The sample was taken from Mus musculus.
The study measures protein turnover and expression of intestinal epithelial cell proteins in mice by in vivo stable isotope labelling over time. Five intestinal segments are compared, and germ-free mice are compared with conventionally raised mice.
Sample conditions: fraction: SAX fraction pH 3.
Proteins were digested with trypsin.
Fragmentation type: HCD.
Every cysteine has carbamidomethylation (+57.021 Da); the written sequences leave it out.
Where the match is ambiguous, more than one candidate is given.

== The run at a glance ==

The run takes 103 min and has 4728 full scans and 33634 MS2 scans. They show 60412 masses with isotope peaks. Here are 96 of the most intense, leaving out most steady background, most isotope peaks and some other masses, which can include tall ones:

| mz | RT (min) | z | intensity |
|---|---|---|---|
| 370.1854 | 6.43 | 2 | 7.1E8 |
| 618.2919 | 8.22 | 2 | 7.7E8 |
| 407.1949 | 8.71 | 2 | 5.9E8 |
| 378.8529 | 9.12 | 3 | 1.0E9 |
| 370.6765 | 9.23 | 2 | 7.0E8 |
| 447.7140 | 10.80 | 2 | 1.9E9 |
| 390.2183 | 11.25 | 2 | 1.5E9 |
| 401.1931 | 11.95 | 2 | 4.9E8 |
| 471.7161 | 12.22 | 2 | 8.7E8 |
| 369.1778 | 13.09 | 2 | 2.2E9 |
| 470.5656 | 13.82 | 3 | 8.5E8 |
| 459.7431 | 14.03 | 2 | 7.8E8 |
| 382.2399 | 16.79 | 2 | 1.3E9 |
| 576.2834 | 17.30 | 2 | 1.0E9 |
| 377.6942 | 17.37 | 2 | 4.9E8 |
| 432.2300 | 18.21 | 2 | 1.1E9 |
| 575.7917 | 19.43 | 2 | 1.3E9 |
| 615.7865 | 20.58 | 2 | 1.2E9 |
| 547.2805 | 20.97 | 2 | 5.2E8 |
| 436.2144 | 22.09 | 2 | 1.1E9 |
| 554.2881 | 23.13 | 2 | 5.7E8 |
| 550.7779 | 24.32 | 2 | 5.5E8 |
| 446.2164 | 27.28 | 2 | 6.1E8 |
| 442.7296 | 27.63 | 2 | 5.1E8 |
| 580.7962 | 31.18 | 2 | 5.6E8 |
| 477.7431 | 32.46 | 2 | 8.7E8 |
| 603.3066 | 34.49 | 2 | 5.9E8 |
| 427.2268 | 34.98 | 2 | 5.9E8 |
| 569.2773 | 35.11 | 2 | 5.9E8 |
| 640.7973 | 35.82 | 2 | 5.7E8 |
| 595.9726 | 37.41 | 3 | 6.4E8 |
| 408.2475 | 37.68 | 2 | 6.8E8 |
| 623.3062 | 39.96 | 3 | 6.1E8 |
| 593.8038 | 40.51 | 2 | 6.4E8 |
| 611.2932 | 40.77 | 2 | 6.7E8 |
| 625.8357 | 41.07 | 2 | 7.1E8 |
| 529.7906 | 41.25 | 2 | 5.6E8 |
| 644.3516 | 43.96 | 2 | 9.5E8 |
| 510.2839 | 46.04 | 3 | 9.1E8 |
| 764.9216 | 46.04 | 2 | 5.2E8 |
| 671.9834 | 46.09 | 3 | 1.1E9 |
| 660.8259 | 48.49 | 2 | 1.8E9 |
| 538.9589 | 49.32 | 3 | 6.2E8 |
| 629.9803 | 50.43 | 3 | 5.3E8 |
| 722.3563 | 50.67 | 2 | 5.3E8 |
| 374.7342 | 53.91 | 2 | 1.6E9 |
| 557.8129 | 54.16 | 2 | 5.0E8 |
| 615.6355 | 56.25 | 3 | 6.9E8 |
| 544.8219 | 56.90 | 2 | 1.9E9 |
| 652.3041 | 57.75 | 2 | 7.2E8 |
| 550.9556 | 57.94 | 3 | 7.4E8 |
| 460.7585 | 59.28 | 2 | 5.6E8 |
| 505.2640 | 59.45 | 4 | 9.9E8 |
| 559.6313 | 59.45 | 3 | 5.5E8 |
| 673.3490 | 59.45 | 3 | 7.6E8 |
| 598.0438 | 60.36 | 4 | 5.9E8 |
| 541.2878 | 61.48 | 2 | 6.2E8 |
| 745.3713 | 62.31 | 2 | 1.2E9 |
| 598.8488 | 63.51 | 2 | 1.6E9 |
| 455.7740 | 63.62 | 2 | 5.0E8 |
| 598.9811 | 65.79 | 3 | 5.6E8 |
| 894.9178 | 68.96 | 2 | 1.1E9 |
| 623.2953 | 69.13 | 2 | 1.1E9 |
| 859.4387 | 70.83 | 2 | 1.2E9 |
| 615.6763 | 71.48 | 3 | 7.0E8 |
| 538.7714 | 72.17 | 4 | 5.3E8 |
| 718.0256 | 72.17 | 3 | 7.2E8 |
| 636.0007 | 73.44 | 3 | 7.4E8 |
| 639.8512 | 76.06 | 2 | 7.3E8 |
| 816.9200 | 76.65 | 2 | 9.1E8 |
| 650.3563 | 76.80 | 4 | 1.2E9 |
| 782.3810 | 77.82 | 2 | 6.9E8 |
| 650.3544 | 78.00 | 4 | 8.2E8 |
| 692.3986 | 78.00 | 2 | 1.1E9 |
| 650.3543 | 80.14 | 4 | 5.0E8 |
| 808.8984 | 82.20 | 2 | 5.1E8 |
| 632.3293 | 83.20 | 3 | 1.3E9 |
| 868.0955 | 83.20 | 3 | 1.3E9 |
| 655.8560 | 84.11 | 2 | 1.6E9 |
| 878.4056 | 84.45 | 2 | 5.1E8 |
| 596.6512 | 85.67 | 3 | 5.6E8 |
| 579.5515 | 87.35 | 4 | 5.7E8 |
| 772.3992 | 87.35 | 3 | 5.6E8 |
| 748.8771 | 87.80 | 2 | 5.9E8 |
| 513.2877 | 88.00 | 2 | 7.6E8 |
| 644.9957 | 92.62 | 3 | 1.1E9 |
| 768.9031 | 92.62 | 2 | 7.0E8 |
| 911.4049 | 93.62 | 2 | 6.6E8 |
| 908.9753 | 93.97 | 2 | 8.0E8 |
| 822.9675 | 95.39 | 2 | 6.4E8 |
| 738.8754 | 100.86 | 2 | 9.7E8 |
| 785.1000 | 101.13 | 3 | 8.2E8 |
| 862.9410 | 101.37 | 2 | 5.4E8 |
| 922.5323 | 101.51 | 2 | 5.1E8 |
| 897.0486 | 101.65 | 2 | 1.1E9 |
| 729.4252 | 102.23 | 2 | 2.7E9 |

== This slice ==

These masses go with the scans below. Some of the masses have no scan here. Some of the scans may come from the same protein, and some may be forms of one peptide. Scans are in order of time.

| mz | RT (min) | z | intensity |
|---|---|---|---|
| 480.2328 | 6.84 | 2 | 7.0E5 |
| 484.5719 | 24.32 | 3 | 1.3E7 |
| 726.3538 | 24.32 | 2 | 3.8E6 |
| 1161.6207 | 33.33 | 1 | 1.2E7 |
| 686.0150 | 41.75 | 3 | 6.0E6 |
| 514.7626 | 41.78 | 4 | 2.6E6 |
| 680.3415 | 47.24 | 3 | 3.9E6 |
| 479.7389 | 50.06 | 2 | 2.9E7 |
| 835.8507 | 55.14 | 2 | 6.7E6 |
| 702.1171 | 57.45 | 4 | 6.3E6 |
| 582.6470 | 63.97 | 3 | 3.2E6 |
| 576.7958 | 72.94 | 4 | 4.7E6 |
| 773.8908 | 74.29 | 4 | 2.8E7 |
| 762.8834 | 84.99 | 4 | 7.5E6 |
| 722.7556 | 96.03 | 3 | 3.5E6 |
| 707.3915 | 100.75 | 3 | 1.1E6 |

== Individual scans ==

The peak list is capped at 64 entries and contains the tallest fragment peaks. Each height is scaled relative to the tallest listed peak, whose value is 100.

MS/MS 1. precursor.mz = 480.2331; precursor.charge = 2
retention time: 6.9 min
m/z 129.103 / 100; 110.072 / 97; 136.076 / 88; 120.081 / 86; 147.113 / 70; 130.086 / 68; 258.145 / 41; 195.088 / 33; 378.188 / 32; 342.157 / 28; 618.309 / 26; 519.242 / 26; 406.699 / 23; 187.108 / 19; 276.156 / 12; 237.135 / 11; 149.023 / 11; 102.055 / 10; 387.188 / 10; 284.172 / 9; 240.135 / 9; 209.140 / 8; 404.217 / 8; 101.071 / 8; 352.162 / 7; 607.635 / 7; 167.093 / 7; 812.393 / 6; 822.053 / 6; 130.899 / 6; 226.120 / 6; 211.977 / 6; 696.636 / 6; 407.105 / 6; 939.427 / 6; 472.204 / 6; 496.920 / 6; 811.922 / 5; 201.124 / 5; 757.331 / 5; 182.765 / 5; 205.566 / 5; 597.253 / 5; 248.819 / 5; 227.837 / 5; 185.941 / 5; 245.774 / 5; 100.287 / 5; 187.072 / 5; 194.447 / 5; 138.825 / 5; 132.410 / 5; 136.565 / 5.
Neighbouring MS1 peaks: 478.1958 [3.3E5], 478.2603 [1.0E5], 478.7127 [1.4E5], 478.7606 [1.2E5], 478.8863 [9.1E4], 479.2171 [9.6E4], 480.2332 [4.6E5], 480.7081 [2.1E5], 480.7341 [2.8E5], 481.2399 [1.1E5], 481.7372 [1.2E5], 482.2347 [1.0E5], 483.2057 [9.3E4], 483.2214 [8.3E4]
Candidates, best first: {"FGHVDQEK": "99%"}
Labelled peaks:
101.071 immonium Q
102.055 immonium E
110.072 immonium H
120.081 immonium F
129.103 y1-18
130.086 y1-17
147.113 y1
167.093 GH-28 internal
195.088 GH internal
209.140 HV-28 internal
237.135 HV internal
258.145 y2-18
276.156 y2
342.157 b3
352.162 HVD internal
378.188 y6^2+
387.188 y3-17
404.217 y3
406.699 y7^2+
472.204 VDQE internal
519.242 y4
618.309 y5
812.393 y7

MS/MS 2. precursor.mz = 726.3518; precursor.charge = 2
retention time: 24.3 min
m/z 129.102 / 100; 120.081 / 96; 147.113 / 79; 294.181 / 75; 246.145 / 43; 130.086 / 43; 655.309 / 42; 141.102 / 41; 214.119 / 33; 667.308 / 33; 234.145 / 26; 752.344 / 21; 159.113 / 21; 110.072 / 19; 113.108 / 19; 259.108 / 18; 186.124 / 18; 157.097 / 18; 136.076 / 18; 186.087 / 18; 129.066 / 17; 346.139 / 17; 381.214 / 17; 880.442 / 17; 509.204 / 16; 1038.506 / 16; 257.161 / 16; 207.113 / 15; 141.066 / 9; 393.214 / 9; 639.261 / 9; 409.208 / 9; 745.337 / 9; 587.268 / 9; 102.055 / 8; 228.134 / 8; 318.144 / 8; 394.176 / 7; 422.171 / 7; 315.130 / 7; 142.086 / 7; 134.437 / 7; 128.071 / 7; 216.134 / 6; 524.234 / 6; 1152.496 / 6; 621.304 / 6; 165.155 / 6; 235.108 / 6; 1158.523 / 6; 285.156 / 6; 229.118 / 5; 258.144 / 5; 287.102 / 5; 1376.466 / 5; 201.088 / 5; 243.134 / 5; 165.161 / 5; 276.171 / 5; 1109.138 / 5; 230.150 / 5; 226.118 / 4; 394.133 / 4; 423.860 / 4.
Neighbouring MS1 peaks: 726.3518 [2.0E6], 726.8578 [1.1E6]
Candidates, best first: {"VGGAEGTKLDDDFK": "99%"}
Labelled peaks:
102.055 immonium E
120.081 immonium F
129.066 GA internal
129.102 a2
130.086 y1-17
147.113 y1
157.097 b2
186.087 GGA internal
186.124 a3
201.088 AE internal
214.119 b3
229.118 LD internal
230.150 TK internal
257.161 a4
276.171 y2-18
285.156 b4
294.181 y2
315.130 GGAE internal
409.208 y3
524.234 y4
639.261 y5
752.344 y6
880.442 y7
1038.506 y9
1158.523 b12

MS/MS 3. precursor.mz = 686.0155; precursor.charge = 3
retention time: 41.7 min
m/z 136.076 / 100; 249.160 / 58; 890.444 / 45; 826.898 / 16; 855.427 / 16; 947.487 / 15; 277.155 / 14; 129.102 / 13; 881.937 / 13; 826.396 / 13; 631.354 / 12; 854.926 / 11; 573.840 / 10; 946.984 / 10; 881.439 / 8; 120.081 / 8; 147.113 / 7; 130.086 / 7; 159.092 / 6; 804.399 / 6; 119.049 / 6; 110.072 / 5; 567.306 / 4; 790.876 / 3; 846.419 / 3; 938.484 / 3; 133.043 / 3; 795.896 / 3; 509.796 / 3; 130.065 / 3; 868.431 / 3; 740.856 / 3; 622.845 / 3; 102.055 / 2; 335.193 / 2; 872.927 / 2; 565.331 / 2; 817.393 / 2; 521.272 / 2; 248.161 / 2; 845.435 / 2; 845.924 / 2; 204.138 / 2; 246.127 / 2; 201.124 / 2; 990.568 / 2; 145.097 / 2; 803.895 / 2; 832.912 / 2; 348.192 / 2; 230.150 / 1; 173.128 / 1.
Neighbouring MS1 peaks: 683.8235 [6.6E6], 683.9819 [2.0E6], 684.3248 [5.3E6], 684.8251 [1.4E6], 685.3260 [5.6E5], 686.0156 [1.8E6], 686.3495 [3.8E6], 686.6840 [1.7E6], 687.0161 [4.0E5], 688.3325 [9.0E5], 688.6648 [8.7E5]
Candidates, best first: {"YLATCADDRTVRIWSTK": "99%"}
Labelled peaks:
129.102 y1-18
130.086 y1-17
133.043 immonium C(cam)
136.076 immonium Y
147.113 y1
173.128 TV-28 internal
201.124 TV internal
230.150 y2-18
248.161 y2
249.160 a2
277.155 b2
335.193 y3
348.192 b3
521.272 y4
565.331 y9-17^2+
573.840 y9^2+
622.845 y10-17^2+
631.354 y10^2+
795.896 y13-17^2+
804.399 y13^2+
845.924 y14-18^2+
846.419 y14-17^2+
854.926 y14^2+
855.427 y14^2+ iso1
881.439 y15-18^2+
881.937 y15-17^2+
890.444 y15^2+
946.984 y16^2+
947.487 y16^2+ iso1
990.568 y8

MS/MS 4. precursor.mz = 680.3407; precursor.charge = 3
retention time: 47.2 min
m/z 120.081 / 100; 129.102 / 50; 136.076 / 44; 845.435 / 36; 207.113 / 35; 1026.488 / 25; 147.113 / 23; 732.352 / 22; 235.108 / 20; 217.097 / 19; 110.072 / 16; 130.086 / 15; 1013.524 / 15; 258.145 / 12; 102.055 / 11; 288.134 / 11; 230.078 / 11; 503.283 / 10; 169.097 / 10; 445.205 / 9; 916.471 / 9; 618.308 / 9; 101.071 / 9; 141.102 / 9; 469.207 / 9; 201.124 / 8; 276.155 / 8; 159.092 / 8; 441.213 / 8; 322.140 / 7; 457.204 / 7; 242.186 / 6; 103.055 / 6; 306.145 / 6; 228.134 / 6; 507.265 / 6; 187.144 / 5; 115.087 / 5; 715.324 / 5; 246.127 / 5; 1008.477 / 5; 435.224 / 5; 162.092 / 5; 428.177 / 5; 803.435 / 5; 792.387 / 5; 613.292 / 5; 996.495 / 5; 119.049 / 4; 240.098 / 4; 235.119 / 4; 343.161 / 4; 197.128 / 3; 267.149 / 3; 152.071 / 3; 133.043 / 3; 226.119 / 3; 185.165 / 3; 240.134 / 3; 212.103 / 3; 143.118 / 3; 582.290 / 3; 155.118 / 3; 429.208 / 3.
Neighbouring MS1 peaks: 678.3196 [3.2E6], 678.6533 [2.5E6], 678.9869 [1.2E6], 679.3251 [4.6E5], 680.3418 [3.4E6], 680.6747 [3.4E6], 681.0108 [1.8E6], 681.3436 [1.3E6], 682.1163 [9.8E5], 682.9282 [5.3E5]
Candidates, best first: {"FSAYIKNSN[Deamidated]PALNDNLEK": "50%", "FSAYIKN[Deamidated]SNPALNDNLEK": "45%"}
Too few site-determining ions to place the modification firmly.
Labelled peaks, taking the likeliest candidate:
102.055 immonium E
120.081 immonium F
129.102 y1-18
130.086 y1-17
136.076 immonium Y
141.102 PA-28 internal
147.113 y1
169.097 PA internal
207.113 a2
217.097 b2-18
228.134 LN internal
230.078 ND internal
235.108 b2
242.186 IK internal
258.145 y2-18
276.155 y2
288.134 b3-18
306.145 b3
322.140 SAY internal
343.161 LND internal
435.224 SAYI internal
441.213 a4
445.205 KNSN[Deamidated] internal
457.204 LNDN internal
469.207 b4
503.283 y4
507.265 y9^2+
582.290 b5
618.308 y5
715.324 y6-17
732.352 y6
845.435 y7
916.471 y8
996.495 y9-17
1008.477 b9-18
1013.524 y9
1026.488 b9

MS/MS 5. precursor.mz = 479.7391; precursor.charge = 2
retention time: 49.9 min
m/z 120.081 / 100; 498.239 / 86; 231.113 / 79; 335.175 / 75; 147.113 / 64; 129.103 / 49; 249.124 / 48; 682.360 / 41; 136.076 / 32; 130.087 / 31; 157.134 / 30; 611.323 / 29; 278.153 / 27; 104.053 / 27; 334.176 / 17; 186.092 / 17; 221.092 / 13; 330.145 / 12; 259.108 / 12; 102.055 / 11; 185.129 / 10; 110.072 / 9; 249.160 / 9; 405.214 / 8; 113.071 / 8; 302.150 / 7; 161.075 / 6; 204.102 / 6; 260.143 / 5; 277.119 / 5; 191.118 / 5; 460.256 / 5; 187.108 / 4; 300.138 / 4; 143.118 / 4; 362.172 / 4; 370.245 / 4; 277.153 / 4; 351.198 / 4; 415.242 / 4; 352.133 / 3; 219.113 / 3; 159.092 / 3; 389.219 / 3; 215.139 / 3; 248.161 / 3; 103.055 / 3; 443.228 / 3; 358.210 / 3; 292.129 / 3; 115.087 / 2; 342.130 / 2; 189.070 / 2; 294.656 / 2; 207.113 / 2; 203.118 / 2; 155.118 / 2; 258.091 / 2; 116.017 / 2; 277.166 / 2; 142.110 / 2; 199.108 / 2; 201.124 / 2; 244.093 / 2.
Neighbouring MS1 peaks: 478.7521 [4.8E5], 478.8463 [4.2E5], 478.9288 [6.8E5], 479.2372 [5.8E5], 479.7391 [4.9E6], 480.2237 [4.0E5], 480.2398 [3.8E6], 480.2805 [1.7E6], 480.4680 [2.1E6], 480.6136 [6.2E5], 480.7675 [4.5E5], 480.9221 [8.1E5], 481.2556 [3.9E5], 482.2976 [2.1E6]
Candidates, best first: {"EFALYGMK": "99%"}
Labelled peaks:
102.055 a1
104.053 immonium M
120.081 immonium F
129.103 y1-18
130.087 y1-17
136.076 immonium Y
147.113 y1
157.134 AL-28 internal
161.075 GM-28 internal
185.129 AL internal
189.070 GM internal
191.118 FA-28 internal
219.113 FA internal
221.092 YG internal
249.124 a2
249.160 LY-28 internal
259.108 b2-18
260.143 y2-18
277.119 b2
277.153 LY internal
278.153 y2
330.145 b3-18
334.176 LYG internal
335.175 y3
352.133 YGM internal
405.214 ALYG internal
443.228 b4-18
498.239 y4
611.323 y5
682.360 y6

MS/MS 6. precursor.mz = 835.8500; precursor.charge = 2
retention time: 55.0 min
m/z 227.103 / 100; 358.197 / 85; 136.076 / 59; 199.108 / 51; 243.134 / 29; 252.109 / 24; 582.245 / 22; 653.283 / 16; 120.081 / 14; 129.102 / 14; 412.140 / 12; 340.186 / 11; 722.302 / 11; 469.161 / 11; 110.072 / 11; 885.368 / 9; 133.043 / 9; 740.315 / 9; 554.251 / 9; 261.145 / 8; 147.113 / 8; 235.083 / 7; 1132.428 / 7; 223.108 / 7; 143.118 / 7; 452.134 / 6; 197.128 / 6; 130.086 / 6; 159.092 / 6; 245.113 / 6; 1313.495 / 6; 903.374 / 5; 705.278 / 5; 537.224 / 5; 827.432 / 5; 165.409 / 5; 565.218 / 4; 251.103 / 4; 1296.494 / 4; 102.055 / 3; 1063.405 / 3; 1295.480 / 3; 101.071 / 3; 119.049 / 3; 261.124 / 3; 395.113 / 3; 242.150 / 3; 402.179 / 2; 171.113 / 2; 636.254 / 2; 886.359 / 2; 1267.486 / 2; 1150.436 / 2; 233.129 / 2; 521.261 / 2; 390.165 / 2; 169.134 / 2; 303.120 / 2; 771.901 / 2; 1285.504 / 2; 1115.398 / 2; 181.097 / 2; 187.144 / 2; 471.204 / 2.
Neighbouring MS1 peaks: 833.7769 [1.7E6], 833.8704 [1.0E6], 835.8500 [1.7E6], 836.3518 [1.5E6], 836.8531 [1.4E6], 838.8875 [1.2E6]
Candidates, best first: {"NHCGIASYCSYPEI": "99%"}
Labelled peaks:
102.055 immonium E
110.072 immonium H
133.043 immonium C(cam)
136.076 immonium Y
143.118 GI-28 internal
171.113 GI internal
199.108 PE-28 internal
223.108 SY-28 internal
227.103 PE internal
233.129 YP-28 internal
235.083 b2-17
242.150 GIA internal
243.134 y2-18
251.103 SY internal
252.109 b2
261.124 YP internal
261.145 y2
340.186 y3-18
358.197 y3
390.165 YPE internal
395.113 b3-17
402.179 CGIA internal
412.140 b3
452.134 b4-17
469.161 b4
521.261 y4
554.251 a5
565.218 b5-17
582.245 b5
636.254 b6-17
653.283 b6
722.302 b7-18
740.315 b7
885.368 b8-18
886.359 b8-17
903.374 b8
1063.405 b9
1132.428 b10-18
1150.436 b10
1285.504 a11
1295.480 b11-18
1296.494 b11-18 iso1
1313.495 b11

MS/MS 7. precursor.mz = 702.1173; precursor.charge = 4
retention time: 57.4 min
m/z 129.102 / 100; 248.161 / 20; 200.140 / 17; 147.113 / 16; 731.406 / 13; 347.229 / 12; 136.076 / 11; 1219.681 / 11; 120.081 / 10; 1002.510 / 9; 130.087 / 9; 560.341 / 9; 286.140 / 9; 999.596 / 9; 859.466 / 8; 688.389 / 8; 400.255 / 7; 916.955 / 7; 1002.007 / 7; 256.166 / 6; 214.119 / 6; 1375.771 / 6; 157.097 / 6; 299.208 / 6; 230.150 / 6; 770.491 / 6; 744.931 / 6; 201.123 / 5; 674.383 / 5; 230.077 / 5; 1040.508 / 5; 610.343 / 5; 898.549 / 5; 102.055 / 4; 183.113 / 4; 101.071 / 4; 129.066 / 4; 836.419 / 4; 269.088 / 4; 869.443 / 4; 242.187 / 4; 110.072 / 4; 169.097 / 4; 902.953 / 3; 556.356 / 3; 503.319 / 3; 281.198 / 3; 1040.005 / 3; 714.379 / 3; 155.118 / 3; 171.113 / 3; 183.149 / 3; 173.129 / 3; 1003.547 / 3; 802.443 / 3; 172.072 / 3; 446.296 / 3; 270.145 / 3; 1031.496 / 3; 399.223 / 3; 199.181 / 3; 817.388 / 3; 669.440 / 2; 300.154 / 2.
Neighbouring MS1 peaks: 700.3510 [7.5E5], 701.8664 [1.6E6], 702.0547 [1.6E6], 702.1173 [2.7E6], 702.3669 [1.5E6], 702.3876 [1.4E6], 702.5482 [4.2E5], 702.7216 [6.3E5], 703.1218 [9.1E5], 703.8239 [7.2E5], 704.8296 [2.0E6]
Candidates, best first: {"KEGLDSDVADSSILTSGFQPVSIKPSK": "60%"}
Labelled peaks:
101.071 immonium Q
102.055 immonium E
120.081 immonium F
129.102 y1-18
130.087 y1-17
147.113 y1
157.097 y3-18^2+
230.150 y4^2+
688.389 y13^2+
744.931 y14^2+
1375.771 y13

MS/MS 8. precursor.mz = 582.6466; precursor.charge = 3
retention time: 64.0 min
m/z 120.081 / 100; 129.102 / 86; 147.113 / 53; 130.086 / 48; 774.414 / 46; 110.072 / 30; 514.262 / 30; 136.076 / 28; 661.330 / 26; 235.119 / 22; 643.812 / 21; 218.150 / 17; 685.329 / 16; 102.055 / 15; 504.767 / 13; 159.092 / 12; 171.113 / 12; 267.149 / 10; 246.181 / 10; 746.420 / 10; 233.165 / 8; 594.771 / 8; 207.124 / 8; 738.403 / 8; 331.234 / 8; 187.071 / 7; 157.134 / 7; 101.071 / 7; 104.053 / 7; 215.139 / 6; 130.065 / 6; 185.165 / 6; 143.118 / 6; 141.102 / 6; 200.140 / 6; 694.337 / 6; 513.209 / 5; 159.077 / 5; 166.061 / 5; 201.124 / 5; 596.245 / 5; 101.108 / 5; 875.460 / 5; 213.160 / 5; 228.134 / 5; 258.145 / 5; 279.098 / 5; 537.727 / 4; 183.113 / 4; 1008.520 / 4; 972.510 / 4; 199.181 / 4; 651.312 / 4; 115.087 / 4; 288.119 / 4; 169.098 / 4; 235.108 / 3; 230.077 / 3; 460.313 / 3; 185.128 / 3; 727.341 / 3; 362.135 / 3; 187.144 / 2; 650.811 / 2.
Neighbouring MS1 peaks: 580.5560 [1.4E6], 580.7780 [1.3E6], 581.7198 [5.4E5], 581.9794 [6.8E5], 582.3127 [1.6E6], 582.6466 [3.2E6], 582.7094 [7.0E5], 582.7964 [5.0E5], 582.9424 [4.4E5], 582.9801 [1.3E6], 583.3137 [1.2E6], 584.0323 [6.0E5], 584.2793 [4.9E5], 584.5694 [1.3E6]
Candidates, best first: {"ERIDFLPHYDTLVK": "99%"}
Labelled peaks:
101.108 immonium K
102.055 a1
110.072 immonium H
120.081 immonium F
129.102 y1-18
130.086 y1-17
136.076 immonium Y
147.113 y1
185.165 LV-28 internal
187.144 TL-28 internal
207.124 PH-28 internal
213.160 LV internal
215.139 TL internal
235.119 PH internal
246.181 y2
279.098 YD internal
460.313 y4
504.767 b8^2+
513.209 PHYD internal
514.262 b4
643.812 b10^2+
661.330 b5
685.329 b11-18^2+
694.337 b11^2+
727.341 PHYDTL internal
738.403 y6
746.420 a6
774.414 b6
875.460 y7
972.510 y8
1008.520 b8

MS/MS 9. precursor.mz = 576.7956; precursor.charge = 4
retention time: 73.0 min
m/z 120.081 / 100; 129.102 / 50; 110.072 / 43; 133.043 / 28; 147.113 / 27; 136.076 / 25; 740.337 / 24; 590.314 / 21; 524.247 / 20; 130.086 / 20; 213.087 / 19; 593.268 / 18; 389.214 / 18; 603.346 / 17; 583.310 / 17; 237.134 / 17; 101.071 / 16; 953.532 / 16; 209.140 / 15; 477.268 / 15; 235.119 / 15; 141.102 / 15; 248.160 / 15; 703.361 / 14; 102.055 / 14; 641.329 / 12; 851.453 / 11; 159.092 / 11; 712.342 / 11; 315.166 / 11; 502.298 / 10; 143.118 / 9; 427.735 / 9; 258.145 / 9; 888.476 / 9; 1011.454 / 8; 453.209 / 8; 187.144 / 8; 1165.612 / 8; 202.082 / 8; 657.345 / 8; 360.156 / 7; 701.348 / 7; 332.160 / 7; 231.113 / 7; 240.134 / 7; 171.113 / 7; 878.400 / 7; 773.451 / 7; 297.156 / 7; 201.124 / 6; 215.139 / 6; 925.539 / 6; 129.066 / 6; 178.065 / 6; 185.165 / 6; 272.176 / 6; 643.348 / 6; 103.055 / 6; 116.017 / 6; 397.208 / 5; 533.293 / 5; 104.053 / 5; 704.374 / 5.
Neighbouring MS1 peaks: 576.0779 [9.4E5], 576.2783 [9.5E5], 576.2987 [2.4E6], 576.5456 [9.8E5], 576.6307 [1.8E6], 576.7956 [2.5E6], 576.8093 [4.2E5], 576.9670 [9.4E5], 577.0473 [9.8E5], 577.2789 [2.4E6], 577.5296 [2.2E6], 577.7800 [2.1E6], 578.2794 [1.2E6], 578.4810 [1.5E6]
Candidates, best first: {"NSIFHRVVPDFICQGGDITK via the M+1 peak": "99%"}
Labelled peaks:
101.071 immonium Q
110.072 immonium H
120.081 immonium F
129.102 y1-18
130.086 y1-17
133.043 immonium C(cam)
147.113 y1
187.144 IT-28 internal
201.124 SI internal
202.082 b2
213.087 PD internal
215.139 IT internal
248.160 y2
258.145 y5-18^2+
297.156 b3-18
315.166 b3
360.156 PDF internal
427.735 b7^2+
477.268 b8^2+
533.293 y5
583.310 b10^2+
590.314 y6
701.348 y7-17
704.374 b12-18^2+
878.400 y8
925.539 a8
953.532 b8
1165.612 b10

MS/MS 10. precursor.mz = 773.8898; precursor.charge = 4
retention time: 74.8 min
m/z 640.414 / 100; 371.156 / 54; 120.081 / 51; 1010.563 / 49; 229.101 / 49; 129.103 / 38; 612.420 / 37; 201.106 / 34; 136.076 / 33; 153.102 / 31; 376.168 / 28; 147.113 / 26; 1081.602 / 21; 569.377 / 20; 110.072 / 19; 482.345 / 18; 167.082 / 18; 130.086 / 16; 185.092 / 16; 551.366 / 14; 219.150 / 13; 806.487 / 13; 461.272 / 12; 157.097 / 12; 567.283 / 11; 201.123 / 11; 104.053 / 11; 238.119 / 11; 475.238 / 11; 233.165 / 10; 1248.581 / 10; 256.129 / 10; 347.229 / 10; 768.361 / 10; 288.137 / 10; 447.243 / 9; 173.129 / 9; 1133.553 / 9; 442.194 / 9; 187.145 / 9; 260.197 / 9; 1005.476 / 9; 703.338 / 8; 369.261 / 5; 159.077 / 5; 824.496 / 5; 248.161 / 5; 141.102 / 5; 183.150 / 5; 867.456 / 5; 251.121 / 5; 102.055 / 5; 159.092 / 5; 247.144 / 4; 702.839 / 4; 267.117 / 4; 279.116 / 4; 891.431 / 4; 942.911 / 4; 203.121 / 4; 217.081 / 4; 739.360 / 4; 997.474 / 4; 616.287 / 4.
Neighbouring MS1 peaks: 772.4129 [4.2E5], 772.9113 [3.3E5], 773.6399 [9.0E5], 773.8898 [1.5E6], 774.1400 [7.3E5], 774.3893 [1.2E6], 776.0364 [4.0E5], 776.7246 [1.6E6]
Candidates, best first: unassigned

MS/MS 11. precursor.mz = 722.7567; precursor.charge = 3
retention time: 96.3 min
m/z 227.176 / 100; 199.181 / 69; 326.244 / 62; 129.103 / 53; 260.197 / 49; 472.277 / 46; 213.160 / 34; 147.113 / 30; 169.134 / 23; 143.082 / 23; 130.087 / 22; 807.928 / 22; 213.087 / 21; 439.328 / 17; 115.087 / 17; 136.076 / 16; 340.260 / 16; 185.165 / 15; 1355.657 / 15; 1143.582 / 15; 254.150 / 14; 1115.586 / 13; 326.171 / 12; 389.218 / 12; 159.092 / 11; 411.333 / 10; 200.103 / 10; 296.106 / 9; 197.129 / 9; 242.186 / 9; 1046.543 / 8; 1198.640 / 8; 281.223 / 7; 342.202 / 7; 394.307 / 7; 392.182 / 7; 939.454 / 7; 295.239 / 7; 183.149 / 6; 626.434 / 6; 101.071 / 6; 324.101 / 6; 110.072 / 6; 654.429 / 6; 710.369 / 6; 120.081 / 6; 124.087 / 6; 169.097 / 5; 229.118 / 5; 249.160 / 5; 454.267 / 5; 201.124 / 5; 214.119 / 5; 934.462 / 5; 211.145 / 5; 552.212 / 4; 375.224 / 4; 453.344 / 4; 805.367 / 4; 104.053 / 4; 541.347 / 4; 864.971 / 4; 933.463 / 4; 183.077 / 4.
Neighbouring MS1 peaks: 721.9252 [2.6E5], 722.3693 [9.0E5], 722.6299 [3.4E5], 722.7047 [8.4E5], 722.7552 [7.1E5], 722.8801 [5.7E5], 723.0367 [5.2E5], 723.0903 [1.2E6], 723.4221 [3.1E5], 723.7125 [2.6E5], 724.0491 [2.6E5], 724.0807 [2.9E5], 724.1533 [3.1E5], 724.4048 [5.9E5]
Candidates, best first: {"LLVLLPVGYPSRDATVPDLK": "90%"}
Labelled peaks:
129.103 y1-18
130.087 y1-17
136.076 immonium Y
147.113 y1
169.134 PV-28 internal
183.149 LP-28 internal
185.165 LV-28 internal
197.129 PV internal
199.181 a2
201.124 TV internal
211.145 LP internal
213.087 PD internal
213.160 LV internal
227.176 b2
229.118 DL internal
242.186 y2-18
254.150 PVG internal
260.197 y2
326.171 PDL internal
326.244 b3
375.224 y3
411.333 a4
439.328 b4
454.267 y4-18
472.277 y4
807.928 y15^2+
1198.640 y11

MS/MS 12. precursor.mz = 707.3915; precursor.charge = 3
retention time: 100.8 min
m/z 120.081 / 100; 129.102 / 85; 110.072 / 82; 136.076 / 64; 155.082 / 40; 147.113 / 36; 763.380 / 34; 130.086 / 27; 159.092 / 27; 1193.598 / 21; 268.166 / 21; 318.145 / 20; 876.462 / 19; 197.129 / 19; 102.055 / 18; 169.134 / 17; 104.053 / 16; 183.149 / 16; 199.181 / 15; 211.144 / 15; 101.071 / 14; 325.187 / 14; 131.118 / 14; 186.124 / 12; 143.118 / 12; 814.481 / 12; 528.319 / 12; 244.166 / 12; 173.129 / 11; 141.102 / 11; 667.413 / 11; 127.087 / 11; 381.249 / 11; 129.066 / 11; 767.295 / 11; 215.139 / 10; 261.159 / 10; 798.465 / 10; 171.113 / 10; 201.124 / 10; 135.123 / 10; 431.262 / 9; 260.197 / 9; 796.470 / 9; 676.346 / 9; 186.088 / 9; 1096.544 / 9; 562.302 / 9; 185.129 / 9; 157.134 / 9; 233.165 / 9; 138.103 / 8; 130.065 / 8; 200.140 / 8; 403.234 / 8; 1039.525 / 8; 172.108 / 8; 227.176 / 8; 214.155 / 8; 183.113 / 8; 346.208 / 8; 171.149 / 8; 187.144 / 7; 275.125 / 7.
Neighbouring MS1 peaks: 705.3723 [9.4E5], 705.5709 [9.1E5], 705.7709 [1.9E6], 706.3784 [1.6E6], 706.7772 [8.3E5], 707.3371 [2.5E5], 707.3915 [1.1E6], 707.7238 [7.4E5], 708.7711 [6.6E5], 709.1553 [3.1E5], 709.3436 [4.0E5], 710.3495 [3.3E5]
Candidates, best first: {"GKTPGIIFIPGYLSNMNGIK": "99%"}
Labelled peaks:
104.053 immonium M
120.081 immonium F
129.102 y1-18
130.086 y1-17
136.076 immonium Y
147.113 y1
186.124 b2
260.197 y2
268.166 PGI internal
318.145 PGY internal
381.249 PGII internal
431.262 y4
528.319 PGIIF internal
562.302 y5
667.413 b7
676.346 y6
763.380 y7
796.470 b8-18
814.481 b8
876.462 y8
1039.525 y9
1096.544 y10
1193.598 y11

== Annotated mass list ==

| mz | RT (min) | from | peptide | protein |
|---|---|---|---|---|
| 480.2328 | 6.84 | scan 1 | FGHVDQEK | Ranbp2 |
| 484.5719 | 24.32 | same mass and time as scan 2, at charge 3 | VGGAEGTKLDDDFK | Sh3gl1 (or a close relative) |
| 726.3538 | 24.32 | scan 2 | VGGAEGTKLDDDFK | Sh3gl1 (or a close relative) |
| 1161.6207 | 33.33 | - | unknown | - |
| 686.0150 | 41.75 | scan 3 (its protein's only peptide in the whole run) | YLATCADDRTVRIWSTK | Tbl2 (rests on one peptide) |
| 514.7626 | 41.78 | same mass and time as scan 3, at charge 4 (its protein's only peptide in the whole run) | YLATCADDRTVRIWSTK | Tbl2 (rests on one peptide) |
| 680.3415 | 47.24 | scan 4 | FSAYIKNSN[Deamidated]PALNDNLEK (site uncertain) | Clic1 |
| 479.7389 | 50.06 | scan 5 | EFALYGMK | Asah2 |
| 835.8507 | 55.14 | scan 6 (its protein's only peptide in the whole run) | NHCGIASYCSYPEI | Ctss (rests on one peptide) |
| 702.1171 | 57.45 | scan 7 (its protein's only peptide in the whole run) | KEGLDSDVADSSILTSGFQPVSIKPSK (uncertain) | Unc5a, if the peptide is right (rests on one peptide) |
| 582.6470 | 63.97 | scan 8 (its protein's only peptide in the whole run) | ERIDFLPHYDTLVK | Smchd1 (rests on one peptide) |
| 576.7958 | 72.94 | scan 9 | NSIFHRVVPDFICQGGDITK via the M+1 peak | Ranbp2 |
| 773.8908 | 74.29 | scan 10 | unknown | - |
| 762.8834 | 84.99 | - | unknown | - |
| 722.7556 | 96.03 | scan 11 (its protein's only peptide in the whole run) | LLVLLPVGYPSRDATVPDLK | Iyd (rests on one peptide) |
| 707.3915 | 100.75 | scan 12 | GKTPGIIFIPGYLSNMNGIK | Abhd10 |

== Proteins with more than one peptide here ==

- Scans 1 and 9: 2 peptides of E3 SUMO-protein ligase RanBP2 (Ranbp2, Q9ERU9). These scans cover residues 1696-1703 and 2939-2958 of its 3053 residues.